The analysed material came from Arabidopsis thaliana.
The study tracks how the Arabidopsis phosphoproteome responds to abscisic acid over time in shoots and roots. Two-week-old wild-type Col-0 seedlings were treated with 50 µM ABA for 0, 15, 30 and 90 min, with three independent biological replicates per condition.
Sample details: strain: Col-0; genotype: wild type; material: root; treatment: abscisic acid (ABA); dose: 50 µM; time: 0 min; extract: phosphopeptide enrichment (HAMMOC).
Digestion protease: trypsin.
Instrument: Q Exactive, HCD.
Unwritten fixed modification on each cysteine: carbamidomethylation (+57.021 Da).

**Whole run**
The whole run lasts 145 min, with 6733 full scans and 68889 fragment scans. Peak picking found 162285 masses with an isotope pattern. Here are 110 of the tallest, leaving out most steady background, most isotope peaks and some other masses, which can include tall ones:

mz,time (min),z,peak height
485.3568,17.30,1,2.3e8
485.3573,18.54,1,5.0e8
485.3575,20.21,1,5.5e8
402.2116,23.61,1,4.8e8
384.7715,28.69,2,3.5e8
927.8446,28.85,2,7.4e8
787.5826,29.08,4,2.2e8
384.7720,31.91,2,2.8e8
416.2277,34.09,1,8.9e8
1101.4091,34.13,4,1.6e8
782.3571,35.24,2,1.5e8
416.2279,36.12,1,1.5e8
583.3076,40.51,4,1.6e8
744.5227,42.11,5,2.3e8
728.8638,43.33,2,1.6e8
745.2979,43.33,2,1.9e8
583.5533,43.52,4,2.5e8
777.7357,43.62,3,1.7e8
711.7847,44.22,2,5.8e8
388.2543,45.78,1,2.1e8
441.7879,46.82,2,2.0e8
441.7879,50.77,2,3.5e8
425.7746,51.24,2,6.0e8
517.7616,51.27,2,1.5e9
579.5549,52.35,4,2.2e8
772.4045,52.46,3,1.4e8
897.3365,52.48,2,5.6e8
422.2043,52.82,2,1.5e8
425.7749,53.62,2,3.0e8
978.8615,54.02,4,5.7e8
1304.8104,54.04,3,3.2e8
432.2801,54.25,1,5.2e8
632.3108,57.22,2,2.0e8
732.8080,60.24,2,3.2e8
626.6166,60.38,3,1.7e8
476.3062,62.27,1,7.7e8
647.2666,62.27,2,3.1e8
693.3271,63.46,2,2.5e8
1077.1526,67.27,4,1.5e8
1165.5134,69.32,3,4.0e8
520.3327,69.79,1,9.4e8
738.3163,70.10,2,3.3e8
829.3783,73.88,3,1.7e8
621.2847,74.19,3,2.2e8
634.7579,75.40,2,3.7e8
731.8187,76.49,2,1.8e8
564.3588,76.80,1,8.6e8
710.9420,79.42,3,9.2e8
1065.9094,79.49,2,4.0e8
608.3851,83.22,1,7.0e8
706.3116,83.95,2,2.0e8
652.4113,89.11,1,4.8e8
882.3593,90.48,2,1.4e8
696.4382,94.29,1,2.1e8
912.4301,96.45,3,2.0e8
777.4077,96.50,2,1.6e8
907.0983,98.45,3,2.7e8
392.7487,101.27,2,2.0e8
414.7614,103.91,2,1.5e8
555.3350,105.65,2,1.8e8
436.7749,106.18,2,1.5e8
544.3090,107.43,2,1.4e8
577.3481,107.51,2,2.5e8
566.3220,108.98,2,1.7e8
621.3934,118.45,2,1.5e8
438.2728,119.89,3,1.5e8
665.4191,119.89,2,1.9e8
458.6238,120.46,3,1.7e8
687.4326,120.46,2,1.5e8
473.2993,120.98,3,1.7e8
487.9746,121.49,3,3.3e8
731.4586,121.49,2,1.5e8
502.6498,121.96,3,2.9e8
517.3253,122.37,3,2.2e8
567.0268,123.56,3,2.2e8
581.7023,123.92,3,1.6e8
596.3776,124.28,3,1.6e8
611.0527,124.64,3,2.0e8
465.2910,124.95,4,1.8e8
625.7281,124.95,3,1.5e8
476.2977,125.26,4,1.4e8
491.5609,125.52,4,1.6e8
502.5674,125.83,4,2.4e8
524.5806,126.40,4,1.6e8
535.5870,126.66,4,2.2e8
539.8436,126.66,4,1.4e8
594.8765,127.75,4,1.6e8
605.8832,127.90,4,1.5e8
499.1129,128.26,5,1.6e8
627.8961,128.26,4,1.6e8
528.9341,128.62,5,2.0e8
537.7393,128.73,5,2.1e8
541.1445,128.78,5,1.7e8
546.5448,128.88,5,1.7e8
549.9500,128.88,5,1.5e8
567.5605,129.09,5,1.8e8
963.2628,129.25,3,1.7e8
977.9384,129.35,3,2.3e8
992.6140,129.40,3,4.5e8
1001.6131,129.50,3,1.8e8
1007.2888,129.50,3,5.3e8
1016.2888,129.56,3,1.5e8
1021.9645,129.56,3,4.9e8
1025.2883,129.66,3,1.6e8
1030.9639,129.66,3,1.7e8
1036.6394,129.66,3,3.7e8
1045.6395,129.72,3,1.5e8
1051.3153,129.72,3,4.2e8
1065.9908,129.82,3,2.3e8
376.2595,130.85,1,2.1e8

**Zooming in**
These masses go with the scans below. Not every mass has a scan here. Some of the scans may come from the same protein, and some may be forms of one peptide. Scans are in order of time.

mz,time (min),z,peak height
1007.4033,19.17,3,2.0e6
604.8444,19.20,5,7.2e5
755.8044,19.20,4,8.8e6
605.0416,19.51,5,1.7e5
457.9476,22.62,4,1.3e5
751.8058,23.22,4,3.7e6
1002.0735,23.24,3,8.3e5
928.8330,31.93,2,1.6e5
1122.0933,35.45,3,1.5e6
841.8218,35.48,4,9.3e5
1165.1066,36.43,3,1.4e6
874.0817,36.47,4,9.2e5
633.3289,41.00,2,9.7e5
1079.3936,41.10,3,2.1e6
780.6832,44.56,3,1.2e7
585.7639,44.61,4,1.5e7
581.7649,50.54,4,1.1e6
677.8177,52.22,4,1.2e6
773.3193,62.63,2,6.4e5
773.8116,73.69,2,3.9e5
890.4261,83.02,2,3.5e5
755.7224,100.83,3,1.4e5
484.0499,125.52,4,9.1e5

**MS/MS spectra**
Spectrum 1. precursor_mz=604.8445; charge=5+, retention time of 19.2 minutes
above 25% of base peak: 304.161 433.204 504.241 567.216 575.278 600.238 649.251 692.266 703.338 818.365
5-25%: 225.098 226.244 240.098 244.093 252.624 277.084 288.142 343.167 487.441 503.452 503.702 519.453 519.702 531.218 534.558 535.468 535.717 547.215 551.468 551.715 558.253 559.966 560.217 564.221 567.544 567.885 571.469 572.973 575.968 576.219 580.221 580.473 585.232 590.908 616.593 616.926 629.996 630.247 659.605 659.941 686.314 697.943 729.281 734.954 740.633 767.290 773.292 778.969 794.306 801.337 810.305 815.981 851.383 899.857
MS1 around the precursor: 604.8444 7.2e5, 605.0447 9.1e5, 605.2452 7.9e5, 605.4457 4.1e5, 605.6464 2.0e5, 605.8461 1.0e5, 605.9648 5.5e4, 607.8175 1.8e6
Matched peaks: 304.16 y2, 433.20 y3, 504.24 y4, 252.62 y4++, 575.28 y5, 288.14 y5++, 703.34 y6, 818.37 y7, 225.10 b2, 567.22 b14+++, 899.86 b15++, 600.24 b15+++, 649.25 b16+++, 692.27 b17+++, 734.95 b18+++, 773.29 b19+++, 815.98 b20+++, 558.25 y5-NH3, 686.31 y6-NH3, 343.17 y6-H2O++, 801.34 y7-NH3, 794.31 b7-H3PO4, 244.09 EN internal, 277.08 M[Oxidation]E internal
Putative peptide: HSEENQS[Phospho]PHHHANNVM[Oxidation]EQDQAAEER
Est. probability: 80%
Alternative assignments: HS[Phospho]EENQSPHHHANNVM[Oxidation]EQDQAAEER, probability 15%
Too few site-determining ions to place the modification firmly.
From: AT-rich interactive domain-containing protein 3 (ARID3, Q940Y3)

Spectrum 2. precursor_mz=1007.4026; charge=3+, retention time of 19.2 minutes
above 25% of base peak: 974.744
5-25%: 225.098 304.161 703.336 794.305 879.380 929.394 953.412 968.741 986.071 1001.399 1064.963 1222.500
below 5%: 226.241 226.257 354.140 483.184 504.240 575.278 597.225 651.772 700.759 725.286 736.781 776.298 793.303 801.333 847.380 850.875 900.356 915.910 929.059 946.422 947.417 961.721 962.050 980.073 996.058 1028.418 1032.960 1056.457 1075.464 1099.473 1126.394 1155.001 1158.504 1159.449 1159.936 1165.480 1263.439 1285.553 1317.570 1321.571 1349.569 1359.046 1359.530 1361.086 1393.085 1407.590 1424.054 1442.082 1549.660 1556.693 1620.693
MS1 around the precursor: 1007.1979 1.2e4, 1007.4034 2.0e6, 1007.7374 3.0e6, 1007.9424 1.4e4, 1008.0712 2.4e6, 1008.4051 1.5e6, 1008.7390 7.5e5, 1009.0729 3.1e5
Matched peaks: 304.16 y2, 504.24 y4, 575.28 y5, 703.34 y6, 946.42 y8, 1075.46 y9, 1222.50 y10, 1321.57 y11, 1549.66 y13, 1620.69 y14, 879.38 y15++, 1064.96 y18++, 1442.08 y24++, 961.72 y24+++, 225.10 b2, 354.14 b3, 483.18 b4, 597.23 b5, 725.29 b6, 1126.39 b9, 700.76 b11++, 793.30 b13++, 801.33 y7-NH3, 929.39 y8-NH3, 1158.50 y10-CH4SO, 1556.69 y14-CH4SO, 847.38 y15-CH4SO++, 1032.96 y18-CH4SO++, 1056.46 y18-NH3++, 1099.47 y19-H3PO4++, 1349.57 y23-H3PO4++, 1393.09 y24-H3PO4++, 794.31 b7-H3PO4, 1028.42 b9-H3PO4, 1165.48 b10-H3PO4, 651.77 b11-H3PO4++, 850.88 b15-H3PO4++, 974.74 precursor-H3PO4+++, 986.07 precursor-CH4SO+++, 1001.40 precursor-H2O+++, 947.42 y8 isotope, 962.05 y24+++ isotope
Putative peptide: HSEENQS[Phospho]PHHHANNVM[Oxidation]EQDQAAEER
Est. probability: 99%
From: AT-rich interactive domain-containing protein 3 (ARID3, Q940Y3)

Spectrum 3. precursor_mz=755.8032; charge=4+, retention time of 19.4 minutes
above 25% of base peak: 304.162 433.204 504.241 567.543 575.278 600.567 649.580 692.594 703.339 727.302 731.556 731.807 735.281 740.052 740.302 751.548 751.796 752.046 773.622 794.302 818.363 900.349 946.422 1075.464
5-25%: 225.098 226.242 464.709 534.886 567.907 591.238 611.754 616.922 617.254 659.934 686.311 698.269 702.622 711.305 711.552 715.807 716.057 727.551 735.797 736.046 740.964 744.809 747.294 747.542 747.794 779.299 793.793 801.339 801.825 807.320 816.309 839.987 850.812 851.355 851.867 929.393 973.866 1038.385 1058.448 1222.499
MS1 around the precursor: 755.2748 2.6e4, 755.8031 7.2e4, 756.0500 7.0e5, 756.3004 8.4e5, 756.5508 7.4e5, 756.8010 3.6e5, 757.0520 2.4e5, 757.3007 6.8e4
Same neutral mass as scan 2, at another charge and at about the same time. Shared peaks include that scan's b2, y2, y4, y5, y6, y8, y9 and y10.
Matched peaks: 304.16 y2, 433.20 y3, 504.24 y4, 575.28 y5, 703.34 y6, 818.36 y7, 946.42 y8, 1075.46 y9, 1222.50 y10, 611.75 y10++, 225.10 b2, 686.31 y6-NH3, 801.34 y7-NH3, 929.39 y8-NH3, 464.71 y8-H2O++, 1058.45 y9-NH3, 794.30 b7-H3PO4, 751.55 precursor-NH3++++, 751.80 precursor-NH3++++ isotope, 752.05 precursor-NH3++++ 2nd isotope
Putative peptide: HSEENQS[Phospho]PHHHANNVM[Oxidation]EQDQAAEER
Est. probability: 65%
Alternative assignments: HS[Phospho]EENQSPHHHANNVM[Oxidation]EQDQAAEER, probability 20%
Too few site-determining ions to place the modification firmly.
From: AT-rich interactive domain-containing protein 3 (ARID3, Q940Y3)

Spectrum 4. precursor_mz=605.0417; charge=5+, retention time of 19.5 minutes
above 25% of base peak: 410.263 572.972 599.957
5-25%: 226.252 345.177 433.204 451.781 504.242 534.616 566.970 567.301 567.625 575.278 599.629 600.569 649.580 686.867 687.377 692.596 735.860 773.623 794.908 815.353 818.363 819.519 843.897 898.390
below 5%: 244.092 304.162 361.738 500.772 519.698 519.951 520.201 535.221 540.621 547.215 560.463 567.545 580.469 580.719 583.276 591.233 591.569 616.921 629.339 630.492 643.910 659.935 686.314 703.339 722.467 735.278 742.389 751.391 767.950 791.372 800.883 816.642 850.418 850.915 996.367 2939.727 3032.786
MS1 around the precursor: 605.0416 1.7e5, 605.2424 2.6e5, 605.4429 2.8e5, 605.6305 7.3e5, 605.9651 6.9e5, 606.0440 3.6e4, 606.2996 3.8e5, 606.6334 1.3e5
Matched peaks: 304.16 y2, 433.20 y3, 504.24 y4, 575.28 y5, 703.34 y6, 818.36 y7, 567.55 b14+++, 600.57 b15+++, 649.58 b16+++, 692.60 b17+++, 735.28 b18+++, 773.62 b19+++, 686.31 y6-NH3
Putative peptide: HS[Phospho]EENQSPHHHANN[Deamidated]VM[Oxidation]EQDQAAEER
Est. probability: 25%
Alternative assignments: HS[Phospho]EENQSPHHHAN[Deamidated]NVM[Oxidation]EQDQAAEER, probability 20%; HS[Phospho]EEN[Deamidated]QSPHHHANNVM[Oxidation]EQDQAAEER, probability 15%; HSEENQS[Phospho]PHHHANNVM[Oxidation]EQDQAAEER selected as M+1, probability 10%; another sequence or form, probability 30%
From: AT-rich interactive domain-containing protein 3 (ARID3, Q940Y3), if the peptide is right

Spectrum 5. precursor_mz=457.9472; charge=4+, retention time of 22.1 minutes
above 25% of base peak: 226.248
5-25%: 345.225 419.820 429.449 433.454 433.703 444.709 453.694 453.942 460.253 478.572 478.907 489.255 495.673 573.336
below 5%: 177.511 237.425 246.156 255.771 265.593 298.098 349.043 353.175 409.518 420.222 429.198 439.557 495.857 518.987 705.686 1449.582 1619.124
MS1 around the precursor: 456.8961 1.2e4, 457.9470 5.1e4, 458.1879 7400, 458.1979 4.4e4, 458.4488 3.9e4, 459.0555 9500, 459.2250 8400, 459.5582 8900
Matched peaks: 246.16 y2, 345.23 y3, 460.25 y4, 573.34 y5, 420.22 y7++, 298.10 b2, 495.67 b8++, 433.45 precursor-H3PO4++++, 453.69 precursor-NH3++++, 433.70 precursor-H3PO4++++ isotope, 453.94 precursor-NH3++++ isotope
Putative peptide: CHGS[Phospho]PPHHHELDVAR
Est. probability: 90%
From: WEB family protein At1g12150 (At1g12150, Q9FWW5)

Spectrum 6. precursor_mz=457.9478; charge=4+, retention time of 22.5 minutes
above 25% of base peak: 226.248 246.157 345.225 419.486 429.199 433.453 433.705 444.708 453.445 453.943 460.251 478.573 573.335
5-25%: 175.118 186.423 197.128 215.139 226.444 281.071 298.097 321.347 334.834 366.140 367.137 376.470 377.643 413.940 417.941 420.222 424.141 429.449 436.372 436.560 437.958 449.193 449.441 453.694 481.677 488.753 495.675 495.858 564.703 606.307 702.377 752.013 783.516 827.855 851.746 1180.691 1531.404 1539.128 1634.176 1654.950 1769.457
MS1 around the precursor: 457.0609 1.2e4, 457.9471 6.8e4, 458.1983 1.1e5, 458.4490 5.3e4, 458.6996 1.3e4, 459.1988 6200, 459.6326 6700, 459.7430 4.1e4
Same precursor as scan 5 and at about the same time. The peaks in common include scan 5's b2, b8++, y2, y3, y4, y5 and y7++.
Matched peaks: 175.12 y1, 246.16 y2, 345.23 y3, 460.25 y4, 573.34 y5, 702.38 y6, 420.22 y7++, 488.75 y8++, 436.56 y11+++, 417.94 y14++++, 298.10 b2, 495.68 b8++, 376.47 b9+++, 419.49 b10+++, 424.14 b4-H3PO4, 433.45 precursor-H3PO4++++, 453.45 precursor-H2O++++, 453.69 precursor-NH3++++, 433.71 precursor-H3PO4++++ isotope, 453.94 precursor-NH3++++ isotope
Putative peptide: CHGS[Phospho]PPHHHELDVAR
Est. probability: 99%
From: WEB family protein At1g12150 (At1g12150, Q9FWW5)

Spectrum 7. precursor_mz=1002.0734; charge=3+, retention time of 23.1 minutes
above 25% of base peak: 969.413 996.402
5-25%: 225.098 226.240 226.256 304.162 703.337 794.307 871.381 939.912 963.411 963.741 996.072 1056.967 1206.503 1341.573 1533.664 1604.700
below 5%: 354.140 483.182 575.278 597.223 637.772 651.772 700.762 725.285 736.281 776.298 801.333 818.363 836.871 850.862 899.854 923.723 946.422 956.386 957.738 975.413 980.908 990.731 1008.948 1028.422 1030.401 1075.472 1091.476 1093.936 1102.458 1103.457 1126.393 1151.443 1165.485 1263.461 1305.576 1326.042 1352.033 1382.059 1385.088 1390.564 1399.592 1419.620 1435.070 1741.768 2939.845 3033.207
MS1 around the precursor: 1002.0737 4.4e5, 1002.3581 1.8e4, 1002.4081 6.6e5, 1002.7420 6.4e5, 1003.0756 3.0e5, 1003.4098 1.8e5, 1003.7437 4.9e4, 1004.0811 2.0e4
Compared with scan 2, this peptide measures about 15.99 Da lighter. The peaks in common include scan 2's b6, b9, b11++, y2, y5, y6, y8 and y9. Shifted by that mass, divided by the ion's charge: scan 2's y10 to 1206.50, y11 to 1305.58, y13 to 1533.66, y14 to 1604.70, y15++ to 871.38.
Matched peaks: 304.16 y2, 575.28 y5, 703.34 y6, 818.36 y7, 946.42 y8, 1075.47 y9, 1206.50 y10, 1305.58 y11, 1419.62 y12, 1533.66 y13, 1604.70 y14, 1741.77 y15, 871.38 y15++, 939.91 y16++, 1056.97 y18++, 1326.04 y22++, 1390.56 y23++, 956.39 y24+++, 225.10 b2, 354.14 b3, 483.18 b4, 597.22 b5, 725.29 b6, 1126.39 b9, 1263.46 b10, 700.76 b11++, 736.28 b12++, 899.85 b15++, 1093.94 b18++, 1151.44 b19++, 801.33 y7-NH3, 1091.48 y19-H3PO4++, 1341.57 y23-H3PO4++, 1382.06 y23-NH3++, 1385.09 y24-H3PO4++, 794.31 b7-H3PO4, 1028.42 b9-H3PO4, 1165.49 b10-H3PO4, 651.77 b11-H3PO4++, 850.86 b15-H3PO4++, 980.91 b17-H3PO4++, 1102.46 b19-H3PO4++, 969.41 precursor-H3PO4+++, 996.07 precursor-H2O+++, 996.40 precursor-NH3+++
Putative peptide: HSEENQS[Phospho]PHHHANNVMEQDQAAEER
Est. probability: 99%
From: AT-rich interactive domain-containing protein 3 (ARID3, Q940Y3)

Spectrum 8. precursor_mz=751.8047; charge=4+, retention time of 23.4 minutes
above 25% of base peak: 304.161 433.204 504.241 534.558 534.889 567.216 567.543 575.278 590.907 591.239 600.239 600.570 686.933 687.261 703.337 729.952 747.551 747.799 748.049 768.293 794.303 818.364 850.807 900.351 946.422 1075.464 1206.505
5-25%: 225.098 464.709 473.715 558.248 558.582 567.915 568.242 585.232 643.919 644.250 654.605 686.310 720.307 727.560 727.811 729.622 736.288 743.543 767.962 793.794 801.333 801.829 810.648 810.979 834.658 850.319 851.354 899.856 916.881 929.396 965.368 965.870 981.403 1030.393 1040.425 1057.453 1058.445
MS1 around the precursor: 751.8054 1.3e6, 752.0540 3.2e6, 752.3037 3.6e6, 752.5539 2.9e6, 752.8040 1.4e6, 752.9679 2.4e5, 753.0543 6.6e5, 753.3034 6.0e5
Same neutral mass as scan 7, in a different charge state and at about the same time. The peaks in common include scan 7's b15++, y2, y5, y6, y7, y8, y9 and y10.
Matched peaks: 304.16 y2, 433.20 y3, 504.24 y4, 575.28 y5, 703.34 y6, 818.36 y7, 946.42 y8, 473.72 y8++, 1075.46 y9, 1206.51 y10, 225.10 b2, 850.32 b14++, 567.22 b14+++, 899.86 b15++, 600.24 b15+++, 965.37 b16++, 643.92 b16+++, 686.93 b17+++, 729.62 b18+++, 767.96 b19+++, 810.65 b20+++, 558.25 y5-NH3, 686.31 y6-NH3, 801.33 y7-NH3, 929.40 y8-NH3, 464.71 y8-H2O++, 1057.45 y9-H2O, 1058.45 y9-NH3, 794.30 b7-H3PO4, 747.55 precursor-NH3++++, 600.57 b15+++ isotope, 644.25 b16+++ isotope, 729.95 b18+++ isotope, 747.80 precursor-NH3++++ isotope, 748.05 precursor-NH3++++ 2nd isotope, 768.29 b19+++ isotope, 810.98 b20+++ isotope, 965.87 b16++ isotope
Putative peptide: HSEENQS[Phospho]PHHHANNVMEQDQAAEER
Est. probability: 70%
Alternative assignments: HS[Phospho]EENQSPHHHANNVMEQDQAAEER, probability 30%
Too few site-determining ions to place the modification firmly.
From: AT-rich interactive domain-containing protein 3 (ARID3, Q940Y3)

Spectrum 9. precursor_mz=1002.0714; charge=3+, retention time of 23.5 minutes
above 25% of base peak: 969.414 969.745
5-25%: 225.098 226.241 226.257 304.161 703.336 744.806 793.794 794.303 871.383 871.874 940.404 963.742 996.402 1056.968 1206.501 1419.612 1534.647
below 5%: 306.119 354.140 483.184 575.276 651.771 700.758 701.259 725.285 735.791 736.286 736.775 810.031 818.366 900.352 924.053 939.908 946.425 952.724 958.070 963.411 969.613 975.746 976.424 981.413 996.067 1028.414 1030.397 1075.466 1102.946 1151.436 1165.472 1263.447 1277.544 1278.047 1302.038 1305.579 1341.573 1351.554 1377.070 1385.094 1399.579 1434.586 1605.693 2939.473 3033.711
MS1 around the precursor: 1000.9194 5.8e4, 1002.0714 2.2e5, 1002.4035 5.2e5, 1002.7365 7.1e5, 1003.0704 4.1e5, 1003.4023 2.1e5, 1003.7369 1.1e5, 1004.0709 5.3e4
The same precursor as scan 7 and at about the same time. Recurring here: scan 7's y8, y9, y10, y11, y12, y15++, y16++ and y18++.
Matched peaks: 304.16 y2, 575.28 y5, 703.34 y6, 818.37 y7, 946.43 y8, 1075.47 y9, 1206.50 y10, 1305.58 y11, 1419.61 y12, 871.38 y15++, 939.91 y16++, 1056.97 y18++, 225.10 b2, 354.14 b3, 483.18 b4, 725.29 b6, 1263.45 b10, 700.76 b11++, 736.29 b12++, 1151.44 b19++, 1341.57 y23-H3PO4++, 1385.09 y24-H3PO4++, 794.30 b7-H3PO4, 1028.41 b9-H3PO4, 1165.47 b10-H3PO4, 651.77 b11-H3PO4++, 1302.04 b23-H3PO4++, 969.41 precursor-H3PO4+++, 996.07 precursor-H2O+++, 996.40 precursor-NH3+++, 701.26 b11++ isotope, 969.75 precursor-H3PO4+++ isotope
Putative peptide: HSEENQS[Phospho]PHHHANNVMEQDQAAEER
Est. probability: 99%
From: AT-rich interactive domain-containing protein 3 (ARID3, Q940Y3)

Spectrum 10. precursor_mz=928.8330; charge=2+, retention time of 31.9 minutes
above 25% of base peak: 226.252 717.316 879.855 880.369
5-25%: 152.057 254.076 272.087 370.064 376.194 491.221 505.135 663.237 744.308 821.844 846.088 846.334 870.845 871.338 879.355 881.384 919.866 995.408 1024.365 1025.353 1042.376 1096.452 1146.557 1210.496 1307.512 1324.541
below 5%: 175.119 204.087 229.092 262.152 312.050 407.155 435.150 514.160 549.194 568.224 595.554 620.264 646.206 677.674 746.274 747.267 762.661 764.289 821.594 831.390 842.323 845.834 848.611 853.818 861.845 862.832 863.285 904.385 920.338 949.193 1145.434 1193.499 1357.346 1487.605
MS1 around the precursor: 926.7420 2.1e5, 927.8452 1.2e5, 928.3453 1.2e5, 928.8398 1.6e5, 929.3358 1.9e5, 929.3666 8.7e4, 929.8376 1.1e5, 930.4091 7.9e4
Matched peaks: 175.12 y1, 262.15 y2, 376.19 y3, 491.22 y4, 620.26 y5, 717.32 y6, 995.41 y8, 1096.45 y9, 1210.50 y10, 1324.54 y11, 1487.61 y12, 744.31 y12++, 370.06 b3, 1307.51 y11-NH3, 272.09 b3-H3PO4, 435.15 b4-H3PO4, 549.19 b5-H3PO4, 663.24 b6-H3PO4, 764.29 b7-H3PO4, 1042.38 b9-H3PO4, 229.09 NN internal
Putative peptide: S[Phospho]SDYNNTDYPEDNSR
Est. probability: 55%
Alternative assignments: SS[Phospho]DYNNTDYPEDNSR, probability 40%
Too few site-determining ions to place the modification firmly.
From: Zinc finger CCCH domain-containing protein 38 (At3g18640, Q9LIH5)

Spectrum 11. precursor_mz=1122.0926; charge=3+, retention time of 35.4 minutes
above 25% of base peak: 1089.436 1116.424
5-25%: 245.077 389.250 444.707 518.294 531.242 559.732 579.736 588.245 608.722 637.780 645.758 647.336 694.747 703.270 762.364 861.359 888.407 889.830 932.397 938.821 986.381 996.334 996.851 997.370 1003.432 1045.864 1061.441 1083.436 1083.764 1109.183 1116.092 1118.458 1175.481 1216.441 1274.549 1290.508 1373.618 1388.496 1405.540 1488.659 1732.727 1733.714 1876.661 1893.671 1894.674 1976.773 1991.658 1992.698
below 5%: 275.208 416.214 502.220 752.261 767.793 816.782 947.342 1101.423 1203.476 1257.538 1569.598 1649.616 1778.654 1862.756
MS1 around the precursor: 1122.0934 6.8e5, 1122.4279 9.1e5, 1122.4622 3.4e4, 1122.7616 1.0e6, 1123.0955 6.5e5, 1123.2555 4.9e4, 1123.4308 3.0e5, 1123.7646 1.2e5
Matched peaks: 275.21 y2, 389.25 y3, 518.29 y4, 647.34 y5, 762.36 y6, 986.38 y8, 1216.44 y10, 608.72 y10++, 1388.50 y12, 694.75 y12++, 752.26 y13++, 816.78 y14++, 938.82 y16++, 1991.66 y17, 996.33 y17++, 1045.86 y18++, 416.21 b4, 531.24 b5, 861.36 b8, 932.40 b9, 1061.44 b10, 1175.48 b11, 588.25 b11++, 1274.55 b12, 637.78 b12++, 1373.62 b13, 1488.66 b14, 1732.73 b16, 1976.77 b18, 888.41 y8-H3PO4, 444.71 y8-H3PO4++, 1003.43 y9-H3PO4, 502.22 y9-H3PO4++, 1118.46 y10-H3PO4, 559.73 y10-H3PO4++, 1290.51 y12-H3PO4, 645.76 y12-H3PO4++, 1405.54 y13-H3PO4, 703.27 y13-H3PO4++, 767.79 y14-H3PO4++, 1649.62 y15-H3PO4, 1778.65 y16-H3PO4, 889.83 y16-H3PO4++, 1893.67 y17-H3PO4, 947.34 y17-H3PO4++, 1203.48 y22-H3PO4++, 1569.60 y29-H3PO4++, 579.74 b11-NH3++, 1089.44 precursor-H3PO4+++, 1116.09 precursor-H2O+++, 1116.42 precursor-NH3+++, 245.08 ED internal, 1894.67 y17-H3PO4 isotope
Putative peptide: KTGEDTNDAENVVDEDEDGDDDGS[Phospho]DEENKK
Est. probability: 99%
From: Zinc finger CCCH domain-containing protein 38 (At3g18640, Q9LIH5)

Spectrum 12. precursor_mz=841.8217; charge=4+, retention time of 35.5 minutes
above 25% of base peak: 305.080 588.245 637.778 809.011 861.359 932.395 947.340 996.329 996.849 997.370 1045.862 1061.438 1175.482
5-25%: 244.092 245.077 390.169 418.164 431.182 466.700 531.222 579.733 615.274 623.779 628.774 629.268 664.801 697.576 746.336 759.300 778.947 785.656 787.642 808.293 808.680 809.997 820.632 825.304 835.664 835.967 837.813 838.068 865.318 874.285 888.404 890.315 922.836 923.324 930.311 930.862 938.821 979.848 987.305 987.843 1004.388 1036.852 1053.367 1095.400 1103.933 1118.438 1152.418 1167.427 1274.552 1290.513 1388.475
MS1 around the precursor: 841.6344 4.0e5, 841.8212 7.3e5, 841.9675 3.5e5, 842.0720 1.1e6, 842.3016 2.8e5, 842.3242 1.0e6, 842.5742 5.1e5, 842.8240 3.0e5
The same neutral mass as scan 11, in a different charge state and at about the same time. Shared peaks include scan 11's b11, b11++, b12, b12++, y12, y16++, y17++ and y18++.
Matched peaks: 1388.48 y12, 874.29 y15++, 938.82 y16++, 996.33 y17++, 1045.86 y18++, 697.58 y18+++, 1095.40 y19++, 1152.42 y20++, 746.34 b7, 861.36 b8, 431.18 b8++, 932.40 b9, 466.70 b9++, 1061.44 b10, 531.22 b10++, 1175.48 b11, 588.25 b11++, 1274.55 b12, 637.78 b12++, 888.40 y8-H3PO4, 1290.51 y12-H3PO4, 825.30 y15-H3PO4++, 930.31 y16-NH3++, 947.34 y17-H3PO4++, 1036.85 y18-H2O++, 579.73 b11-NH3++, 628.77 b12-H2O++, 629.27 b12-NH3++, 244.09 EN internal, 245.08 ED internal
Putative peptide: KTGEDTNDAENVVDEDEDGDDDGS[Phospho]DEENKK
Est. probability: 90%
From: Zinc finger CCCH domain-containing protein 38 (At3g18640, Q9LIH5)

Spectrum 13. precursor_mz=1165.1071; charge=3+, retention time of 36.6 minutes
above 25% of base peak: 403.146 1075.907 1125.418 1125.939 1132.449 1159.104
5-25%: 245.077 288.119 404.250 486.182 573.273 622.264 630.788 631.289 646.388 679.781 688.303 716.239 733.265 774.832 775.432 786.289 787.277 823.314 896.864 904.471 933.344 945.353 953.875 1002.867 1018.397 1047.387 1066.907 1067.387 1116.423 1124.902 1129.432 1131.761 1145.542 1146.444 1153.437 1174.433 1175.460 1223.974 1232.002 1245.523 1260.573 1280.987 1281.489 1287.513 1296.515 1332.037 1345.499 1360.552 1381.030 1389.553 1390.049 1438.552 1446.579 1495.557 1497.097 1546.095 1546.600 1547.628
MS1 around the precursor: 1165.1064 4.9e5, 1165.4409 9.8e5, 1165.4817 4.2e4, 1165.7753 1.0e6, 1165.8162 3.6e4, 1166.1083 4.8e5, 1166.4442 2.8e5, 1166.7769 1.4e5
Matched peaks: 404.25 y3, 646.39 y5, 775.43 y6, 904.47 y7, 622.26 y10++, 679.78 y11++, 823.31 y14++, 945.35 y16++, 1002.87 y17++, 1067.39 y18++, 1124.90 y19++, 1174.43 y20++, 1223.97 y21++, 1280.99 y22++, 1345.50 y23++, 1381.03 y24++, 1438.55 y25++, 1495.56 y26++, 1546.10 y27++, 288.12 b3, 403.15 b4, 733.27 b7, 933.34 b9, 1047.39 b10, 1146.44 b11, 1245.52 b12, 1360.55 b13, 1145.54 y10-H3PO4, 573.27 y10-H3PO4++, 1260.57 y11-H3PO4, 630.79 y11-H3PO4++, 688.30 y12-H3PO4++, 1547.63 y14-H3PO4, 953.88 y17-H3PO4++, 1018.40 y18-H3PO4++, 1075.91 y19-H3PO4++, 1232.00 y22-H3PO4++, 1296.52 y23-H3PO4++, 1332.04 y24-H3PO4++, 1389.55 y25-H3PO4++, 1446.58 y26-H3PO4++, 1497.10 y27-H3PO4++, 486.18 b5-H2O, 716.24 b7-NH3, 786.29 b8-H2O, 787.28 b8-NH3, 1129.43 b11-NH3, 1132.45 precursor-H3PO4+++, 1159.10 precursor-H2O+++, 245.08 ED internal, 631.29 y11-H3PO4++ isotope, 1281.49 y22++ isotope, 1390.05 y25-H3PO4++ isotope, 1546.60 y27++ isotope
Putative peptide: TGEDTNDAENVVDEDEDGDDDGS[Phospho]DEENKKEK
Est. probability: 99%
From: Zinc finger CCCH domain-containing protein 38 (At3g18640, Q9LIH5)

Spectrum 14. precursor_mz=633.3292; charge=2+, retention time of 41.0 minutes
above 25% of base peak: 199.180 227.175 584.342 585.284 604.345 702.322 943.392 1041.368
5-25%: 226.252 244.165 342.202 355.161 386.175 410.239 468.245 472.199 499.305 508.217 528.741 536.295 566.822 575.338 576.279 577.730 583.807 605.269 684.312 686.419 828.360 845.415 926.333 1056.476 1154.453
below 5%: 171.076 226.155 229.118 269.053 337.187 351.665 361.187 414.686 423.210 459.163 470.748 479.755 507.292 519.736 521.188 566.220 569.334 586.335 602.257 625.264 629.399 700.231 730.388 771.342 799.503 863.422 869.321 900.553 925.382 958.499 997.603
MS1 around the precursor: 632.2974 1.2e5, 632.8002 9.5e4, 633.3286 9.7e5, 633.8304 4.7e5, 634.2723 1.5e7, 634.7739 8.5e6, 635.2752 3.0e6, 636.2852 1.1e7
Matched peaks: 244.17 y2, 629.40 y6, 686.42 y7, 799.50 y8, 900.55 y9, 997.60 y10, 499.31 y10++, 269.05 b2, 226.16 y2-H2O, 171.08 b2-H3PO4, 584.34 precursor-H3PO4++
Putative peptide: S[Phospho]TPTLGGSLKPK
Est. probability: 80%
Alternative assignments: ST[Phospho]PTLGGSLKPK, probability 10%
Too few site-determining ions to place the modification firmly.
From: HSP20-like chaperones superfamily protein (SLI1, Q9S732)

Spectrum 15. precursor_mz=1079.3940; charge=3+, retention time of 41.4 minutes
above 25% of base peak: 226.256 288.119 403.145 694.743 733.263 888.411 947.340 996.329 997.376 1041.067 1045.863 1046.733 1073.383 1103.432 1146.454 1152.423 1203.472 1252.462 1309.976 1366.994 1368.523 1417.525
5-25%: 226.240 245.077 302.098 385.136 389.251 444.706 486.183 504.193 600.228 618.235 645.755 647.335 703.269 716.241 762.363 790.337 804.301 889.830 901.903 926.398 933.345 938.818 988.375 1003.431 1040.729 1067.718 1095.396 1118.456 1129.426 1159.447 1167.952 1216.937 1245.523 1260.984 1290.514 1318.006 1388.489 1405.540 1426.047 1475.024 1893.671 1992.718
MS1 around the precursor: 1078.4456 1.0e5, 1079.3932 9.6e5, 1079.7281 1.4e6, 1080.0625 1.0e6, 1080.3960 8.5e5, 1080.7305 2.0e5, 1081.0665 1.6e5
Relative to scan 11, this peptide measures about 128.10 Da lighter. The peaks in common include that scan's y3, y5, y6, y12, y12++, y16++, y17++ and y18++. Shifted by that mass: scan 11's b4 to 288.12 (b3 here), b5 to 403.15 (b4 here), b8 to 733.26 (b7 here), b9 to 804.30 (b8 here), b10 to 933.35 (b9 here).
Matched peaks: 389.25 y3, 647.34 y5, 762.36 y6, 1388.49 y12, 694.74 y12++, 938.82 y16++, 996.33 y17++, 1045.86 y18++, 1095.40 y19++, 1152.42 y20++, 1216.94 y21++, 1252.46 y22++, 1309.98 y23++, 1366.99 y24++, 1417.53 y25++, 1475.02 y26++, 288.12 b3, 403.15 b4, 504.19 b5, 618.24 b6, 733.26 b7, 804.30 b8, 933.35 b9, 1146.45 b11, 1245.52 b12, 888.41 y8-H3PO4, 444.71 y8-H3PO4++, 1003.43 y9-H3PO4, 1118.46 y10-H3PO4, 1290.51 y12-H3PO4, 645.76 y12-H3PO4++, 1405.54 y13-H3PO4, 703.27 y13-H3PO4++, 889.83 y16-H3PO4++, 1893.67 y17-H3PO4, 947.34 y17-H3PO4++, 1103.43 y20-H3PO4++, 1167.95 y21-H3PO4++, 1203.47 y22-H3PO4++, 1260.98 y23-H3PO4++, 1318.01 y24-H3PO4++, 1368.52 y25-H3PO4++, 1426.05 y26-H3PO4++, 385.14 b4-H2O, 486.18 b5-H2O, 600.23 b6-H2O, 716.24 b7-NH3, 1129.43 b11-NH3, 1046.73 precursor-H3PO4+++, 1073.38 precursor-H2O+++, 245.08 ED internal, 302.10 GED internal
Putative peptide: TGEDTNDAENVVDEDEDGDDDGS[Phospho]DEENKK
Est. probability: 99%
From: Zinc finger CCCH domain-containing protein 38 (At3g18640, Q9LIH5)

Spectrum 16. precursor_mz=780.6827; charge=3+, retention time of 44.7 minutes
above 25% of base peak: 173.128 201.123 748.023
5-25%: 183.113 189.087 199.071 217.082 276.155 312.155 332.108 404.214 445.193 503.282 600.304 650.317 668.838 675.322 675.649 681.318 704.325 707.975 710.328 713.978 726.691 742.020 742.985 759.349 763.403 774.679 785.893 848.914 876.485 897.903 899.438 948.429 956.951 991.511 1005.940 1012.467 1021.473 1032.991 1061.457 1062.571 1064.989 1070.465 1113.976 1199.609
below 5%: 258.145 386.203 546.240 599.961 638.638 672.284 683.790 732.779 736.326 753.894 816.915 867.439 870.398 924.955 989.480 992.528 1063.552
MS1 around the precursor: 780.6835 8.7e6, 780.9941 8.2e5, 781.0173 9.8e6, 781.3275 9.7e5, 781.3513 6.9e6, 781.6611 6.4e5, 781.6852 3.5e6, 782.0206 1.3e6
Matched peaks: 276.16 y2, 404.21 y3, 503.28 y4, 650.32 y5, 763.40 y6, 876.49 y7, 991.51 y8, 1199.61 y10, 600.30 y10++, 668.84 y11++, 785.89 y13++, 897.90 y15++, 948.43 y16++, 1005.94 y17++, 1070.47 y18++, 713.98 y18+++, 1113.98 y19++, 742.99 y19+++, 201.12 b2, 445.19 b4, 546.24 b5, 732.78 b13++, 258.15 y2-H2O, 386.20 y3-H2O, 753.89 y13-CH4SO++, 848.91 y15-H3PO4++, 899.44 y16-H3PO4++, 956.95 y17-H3PO4++, 1021.47 y18-H3PO4++, 1061.46 y18-H2O++, 1064.99 y19-H3PO4++, 183.11 b2-H2O, 312.16 b3-H2O, 672.28 b7-H3PO4, 683.79 b13-H3PO4++, 870.40 b16-H3PO4++, 173.13 a2, 748.02 precursor-H3PO4+++, 759.35 precursor-CH4SO+++, 774.68 precursor-H2O+++, 189.09 SE-CO internal, 199.07 SE-H2O internal, 217.08 SE internal, 332.11 SED internal
Putative peptide: LSEDTGS[Phospho]PHHHADILM[Oxidation]VQEK
Est. probability: 99%
From: AT-rich interactive domain-containing protein 3 (ARID3, Q940Y3)

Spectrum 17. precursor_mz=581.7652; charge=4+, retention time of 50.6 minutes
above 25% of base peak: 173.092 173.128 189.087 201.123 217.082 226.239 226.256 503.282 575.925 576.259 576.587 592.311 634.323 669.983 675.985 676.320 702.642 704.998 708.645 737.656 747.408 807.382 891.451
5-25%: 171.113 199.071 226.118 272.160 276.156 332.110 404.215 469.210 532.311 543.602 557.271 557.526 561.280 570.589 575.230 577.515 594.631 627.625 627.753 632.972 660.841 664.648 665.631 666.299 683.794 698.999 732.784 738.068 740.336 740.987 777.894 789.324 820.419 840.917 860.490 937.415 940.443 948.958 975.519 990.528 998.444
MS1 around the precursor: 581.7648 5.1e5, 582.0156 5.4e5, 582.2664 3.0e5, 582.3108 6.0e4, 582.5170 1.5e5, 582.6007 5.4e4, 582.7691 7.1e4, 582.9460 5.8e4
Compared with scan 16, the neutral mass is about 15.99 Da lighter. The peaks in common include that scan's b2, b13++, y2, y3 and y4. Shifted by that mass, divided by the ion's charge: scan 16's y5 to 634.32, y6 to 747.41, y7 to 860.49, y8 to 975.52, y10++ to 592.31.
Matched peaks: 276.16 y2, 404.22 y3, 503.28 y4, 634.32 y5, 747.41 y6, 860.49 y7, 975.52 y8, 592.31 y10++, 660.84 y11++, 777.89 y13++, 665.63 y17+++, 708.65 y18+++, 737.66 y19+++, 201.12 b2, 732.78 b13++, 789.32 b14++, 840.92 y15-H3PO4++, 948.96 y17-H3PO4++, 683.79 b13-H3PO4++, 740.34 b14-H3PO4++, 173.13 a2, 557.27 precursor-H3PO4++++, 189.09 SE-CO internal, 199.07 SE-H2O internal, 217.08 SE internal, 332.11 SED internal, 557.53 precursor-H3PO4++++ isotope
Putative peptide: LSEDTGS[Phospho]PHHHADILMVQEK
Est. probability: 95%
From: AT-rich interactive domain-containing protein 3 (ARID3, Q940Y3)

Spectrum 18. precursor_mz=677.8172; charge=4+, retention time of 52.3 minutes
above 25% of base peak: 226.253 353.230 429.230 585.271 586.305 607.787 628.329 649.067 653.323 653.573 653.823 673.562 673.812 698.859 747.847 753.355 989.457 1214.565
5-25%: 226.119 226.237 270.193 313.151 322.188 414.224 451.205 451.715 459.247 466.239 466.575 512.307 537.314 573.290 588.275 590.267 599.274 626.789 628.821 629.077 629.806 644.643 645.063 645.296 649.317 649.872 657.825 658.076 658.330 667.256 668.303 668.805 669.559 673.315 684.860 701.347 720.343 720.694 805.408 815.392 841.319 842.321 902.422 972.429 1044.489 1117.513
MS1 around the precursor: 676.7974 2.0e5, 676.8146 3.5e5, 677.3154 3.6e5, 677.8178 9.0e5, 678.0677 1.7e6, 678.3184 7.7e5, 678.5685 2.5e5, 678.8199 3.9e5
Matched peaks: none made
Putative peptide: no peptide assigned

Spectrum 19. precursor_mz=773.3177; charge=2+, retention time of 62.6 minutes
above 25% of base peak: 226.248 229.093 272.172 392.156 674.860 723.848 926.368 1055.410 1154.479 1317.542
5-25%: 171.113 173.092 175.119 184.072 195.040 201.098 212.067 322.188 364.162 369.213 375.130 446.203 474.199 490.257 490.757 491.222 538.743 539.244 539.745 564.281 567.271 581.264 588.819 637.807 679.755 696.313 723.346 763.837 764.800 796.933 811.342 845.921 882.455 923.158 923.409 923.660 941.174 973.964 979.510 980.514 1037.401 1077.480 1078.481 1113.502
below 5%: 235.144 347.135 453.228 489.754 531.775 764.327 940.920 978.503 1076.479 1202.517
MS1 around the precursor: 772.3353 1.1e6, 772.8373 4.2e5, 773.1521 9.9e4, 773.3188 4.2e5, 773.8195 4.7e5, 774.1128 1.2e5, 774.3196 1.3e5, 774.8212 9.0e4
Matched peaks: 175.12 y1, 322.19 y2, 453.23 y3, 567.27 y4, 696.31 y5, 811.34 y6, 926.37 y7, 1055.41 y8, 1154.48 y9, 1317.54 y10, 229.09 b2, 392.16 b3, 491.22 b4, 1037.40 y8-H2O, 212.07 b2-NH3, 375.13 b3-NH3, 474.20 b4-NH3, 201.10 a2, 364.16 a3, 764.80 precursor-NH3++
Putative peptide: NNYVEDDENMFR
Est. probability: 99%
From: Glycylpeptide N-tetradecanoyltransferase 1 (NMT1, Q9LTR9)

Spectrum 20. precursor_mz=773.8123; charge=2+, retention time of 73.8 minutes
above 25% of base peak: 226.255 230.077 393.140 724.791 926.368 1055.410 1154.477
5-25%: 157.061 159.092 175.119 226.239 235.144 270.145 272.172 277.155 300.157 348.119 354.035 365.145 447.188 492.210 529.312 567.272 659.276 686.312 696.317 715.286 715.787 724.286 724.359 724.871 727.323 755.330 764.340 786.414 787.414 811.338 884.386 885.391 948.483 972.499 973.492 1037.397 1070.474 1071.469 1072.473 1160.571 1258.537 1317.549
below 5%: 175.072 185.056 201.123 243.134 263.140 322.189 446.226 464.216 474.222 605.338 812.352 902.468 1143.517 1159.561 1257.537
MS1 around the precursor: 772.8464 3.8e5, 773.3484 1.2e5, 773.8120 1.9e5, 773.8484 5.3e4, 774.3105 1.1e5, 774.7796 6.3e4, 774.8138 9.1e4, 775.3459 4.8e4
Relative to scan 19, this peptide measures about 0.99 Da heavier. The peaks in common include scan 19's y2, y4, y5, y6, y7, y8, y9 and y10. Moved by the same mass: that scan's b2 to 230.08, b3 to 393.14, b4 to 492.21.
Matched peaks: 175.12 y1, 322.19 y2, 567.27 y4, 696.32 y5, 811.34 y6, 926.37 y7, 1055.41 y8, 1154.48 y9, 1317.55 y10, 659.28 y10++, 230.08 b2, 393.14 b3, 492.21 b4, 1037.40 y8-H2O, 365.15 a3, 464.22 a4, 235.14 YV-CO internal, 263.14 YV internal
Putative peptide: N[Deamidated]NYVEDDENMFR
Est. probability: 65%
Alternative assignments: NN[Deamidated]YVEDDENMFR, probability 35%
Too few site-determining ions to place the modification firmly.
From: Glycylpeptide N-tetradecanoyltransferase 1 (NMT1, Q9LTR9)

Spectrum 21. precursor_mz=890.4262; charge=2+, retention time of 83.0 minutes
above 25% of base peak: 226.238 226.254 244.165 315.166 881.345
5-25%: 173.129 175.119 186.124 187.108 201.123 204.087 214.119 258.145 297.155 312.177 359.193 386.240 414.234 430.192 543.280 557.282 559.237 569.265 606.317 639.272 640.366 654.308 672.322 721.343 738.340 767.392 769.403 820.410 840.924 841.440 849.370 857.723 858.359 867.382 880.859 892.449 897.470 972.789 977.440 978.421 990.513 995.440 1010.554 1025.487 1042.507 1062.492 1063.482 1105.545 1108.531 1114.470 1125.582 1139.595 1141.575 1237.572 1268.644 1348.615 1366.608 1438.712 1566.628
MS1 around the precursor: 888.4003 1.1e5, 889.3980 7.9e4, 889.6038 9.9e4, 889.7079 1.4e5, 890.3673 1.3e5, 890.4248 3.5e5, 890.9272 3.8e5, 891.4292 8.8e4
Matched peaks: 244.17 y2, 359.19 y3, 639.27 y5, 738.34 y6, 867.38 y7, 995.44 y8, 1108.53 y9, 1237.57 y10, 1366.61 y11, 201.12 b2, 315.17 b3, 414.23 b4, 543.28 b5, 672.32 b6, 1042.51 b9, 1141.58 b10, 640.37 y6-H3PO4, 769.40 y7-H3PO4, 849.37 y7-H2O, 897.47 y8-H3PO4, 977.44 y8-H2O, 978.42 y8-NH3, 1010.55 y9-H3PO4, 1139.60 y10-H3PO4, 1268.64 y11-H3PO4, 1348.62 y11-H2O, 297.16 b3-H2O, 654.31 b6-H2O, 767.39 b7-H2O, 1025.49 b9-NH3, 1438.71 b13-H3PO4, 173.13 a2, 386.24 a4, 841.44 precursor-H3PO4++, 186.12 NV-CO internal, 214.12 NV internal, 430.19 SNVE internal
Putative peptide: ISNVEEIQEVS[Phospho]LDPK
Est. probability: 99%
From: Zinc finger CCCH domain-containing protein 38 (At3g18640, Q9LIH5)

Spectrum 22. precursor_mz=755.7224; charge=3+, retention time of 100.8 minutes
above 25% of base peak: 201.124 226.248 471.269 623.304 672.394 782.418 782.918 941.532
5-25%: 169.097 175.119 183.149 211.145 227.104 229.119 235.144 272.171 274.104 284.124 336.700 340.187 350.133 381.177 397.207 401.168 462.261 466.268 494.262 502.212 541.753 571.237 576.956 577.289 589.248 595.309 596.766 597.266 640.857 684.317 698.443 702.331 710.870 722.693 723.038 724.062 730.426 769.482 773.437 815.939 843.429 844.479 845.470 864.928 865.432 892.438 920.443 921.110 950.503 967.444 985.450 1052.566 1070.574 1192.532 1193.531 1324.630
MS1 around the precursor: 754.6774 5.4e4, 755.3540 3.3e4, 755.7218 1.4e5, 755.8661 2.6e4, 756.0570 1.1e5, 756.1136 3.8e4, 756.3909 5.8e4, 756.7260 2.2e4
Matched peaks: 462.26 y4, 672.39 y6, 336.70 y6++, 773.44 y7, 844.48 y8, 941.53 y9, 471.27 y9++, 1070.57 y10, 640.86 y12++, 782.42 y15++, 229.12 b2, 401.17 b4, 502.21 b5, 589.25 b6, 702.33 b7, 985.45 b10, 1324.63 b13, 1052.57 y10-H2O, 571.24 b6-H2O, 684.32 b7-H2O, 967.44 b10-H2O, 201.12 a2, 169.10 PA internal, 183.15 LP-CO internal, 211.15 LP internal, 227.10 PE internal, 274.10 GDT internal, 284.12 PEG internal, 340.19 LPE internal, 381.18 PEGP internal, 397.21 LPEG internal, 494.26 PEGPI internal, 623.30 PEGPIE internal, 782.92 y15++ isotope
Putative peptide: DIGDTSLPEGPIEPATPLSEVK
Est. probability: 99%
From: Glycylpeptide N-tetradecanoyltransferase 1 (NMT1, Q9LTR9)

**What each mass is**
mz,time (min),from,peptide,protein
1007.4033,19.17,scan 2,HSEENQS[Phospho]PHHHANNVM[Oxidation]EQDQAAEER,ARID3
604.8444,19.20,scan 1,HSEENQS[Phospho]PHHHANNVM[Oxidation]EQDQAAEER (site uncertain),ARID3
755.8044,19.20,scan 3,HSEENQS[Phospho]PHHHANNVM[Oxidation]EQDQAAEER (site uncertain),ARID3
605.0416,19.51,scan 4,HS[Phospho]EENQSPHHHANN[Deamidated]VM[Oxidation]EQDQAAEER (only a guess),"ARID3, if the peptide is right"
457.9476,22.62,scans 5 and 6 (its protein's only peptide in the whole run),CHGS[Phospho]PPHHHELDVAR,At1g12150 (rests on one peptide)
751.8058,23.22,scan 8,HSEENQS[Phospho]PHHHANNVMEQDQAAEER (site uncertain),ARID3
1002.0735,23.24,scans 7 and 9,HSEENQS[Phospho]PHHHANNVMEQDQAAEER,ARID3
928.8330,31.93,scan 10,S[Phospho]SDYNNTDYPEDNSR (site uncertain),At3g18640
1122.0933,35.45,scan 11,KTGEDTNDAENVVDEDEDGDDDGS[Phospho]DEENKK,At3g18640
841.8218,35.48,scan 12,KTGEDTNDAENVVDEDEDGDDDGS[Phospho]DEENKK,At3g18640
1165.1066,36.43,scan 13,TGEDTNDAENVVDEDEDGDDDGS[Phospho]DEENKKEK,At3g18640
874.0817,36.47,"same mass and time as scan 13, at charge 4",TGEDTNDAENVVDEDEDGDDDGS[Phospho]DEENKKEK,At3g18640
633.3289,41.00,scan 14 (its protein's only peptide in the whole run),S[Phospho]TPTLGGSLKPK (site uncertain),SLI1 (rests on one peptide)
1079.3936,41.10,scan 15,TGEDTNDAENVVDEDEDGDDDGS[Phospho]DEENKK,At3g18640
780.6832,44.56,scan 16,LSEDTGS[Phospho]PHHHADILM[Oxidation]VQEK,ARID3
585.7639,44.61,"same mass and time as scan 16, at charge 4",LSEDTGS[Phospho]PHHHADILM[Oxidation]VQEK,ARID3
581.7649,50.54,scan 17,LSEDTGS[Phospho]PHHHADILMVQEK,ARID3
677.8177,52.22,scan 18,unassigned,-
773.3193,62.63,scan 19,NNYVEDDENMFR,NMT1
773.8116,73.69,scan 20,N[Deamidated]NYVEDDENMFR (site uncertain),NMT1
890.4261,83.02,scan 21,ISNVEEIQEVS[Phospho]LDPK,At3g18640
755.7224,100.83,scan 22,DIGDTSLPEGPIEPATPLSEVK,NMT1
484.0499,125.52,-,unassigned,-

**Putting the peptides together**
- Scans 1, 2, 3, 7, 8, 9, 16 and 17: 2 peptides of AT-rich interactive domain-containing protein 3 (ARID3, Q940Y3). These scans cover residues 170-189 and 213-237 of its 786 residues. Scan 4 may belong here too.
- Scans 10, 11, 12, 13, 15 and 21: 5 peptides of Zinc finger CCCH domain-containing protein 38 (At3g18640, Q9LIH5). These scans cover residues 172-186, 527-541 and 559-590 of its 676 residues.
- Scans 19, 20 and 22: 2 peptides of Glycylpeptide N-tetradecanoyltransferase 1 (NMT1, Q9LTR9). These scans cover residues 61-82 and 114-125 of its 434 residues.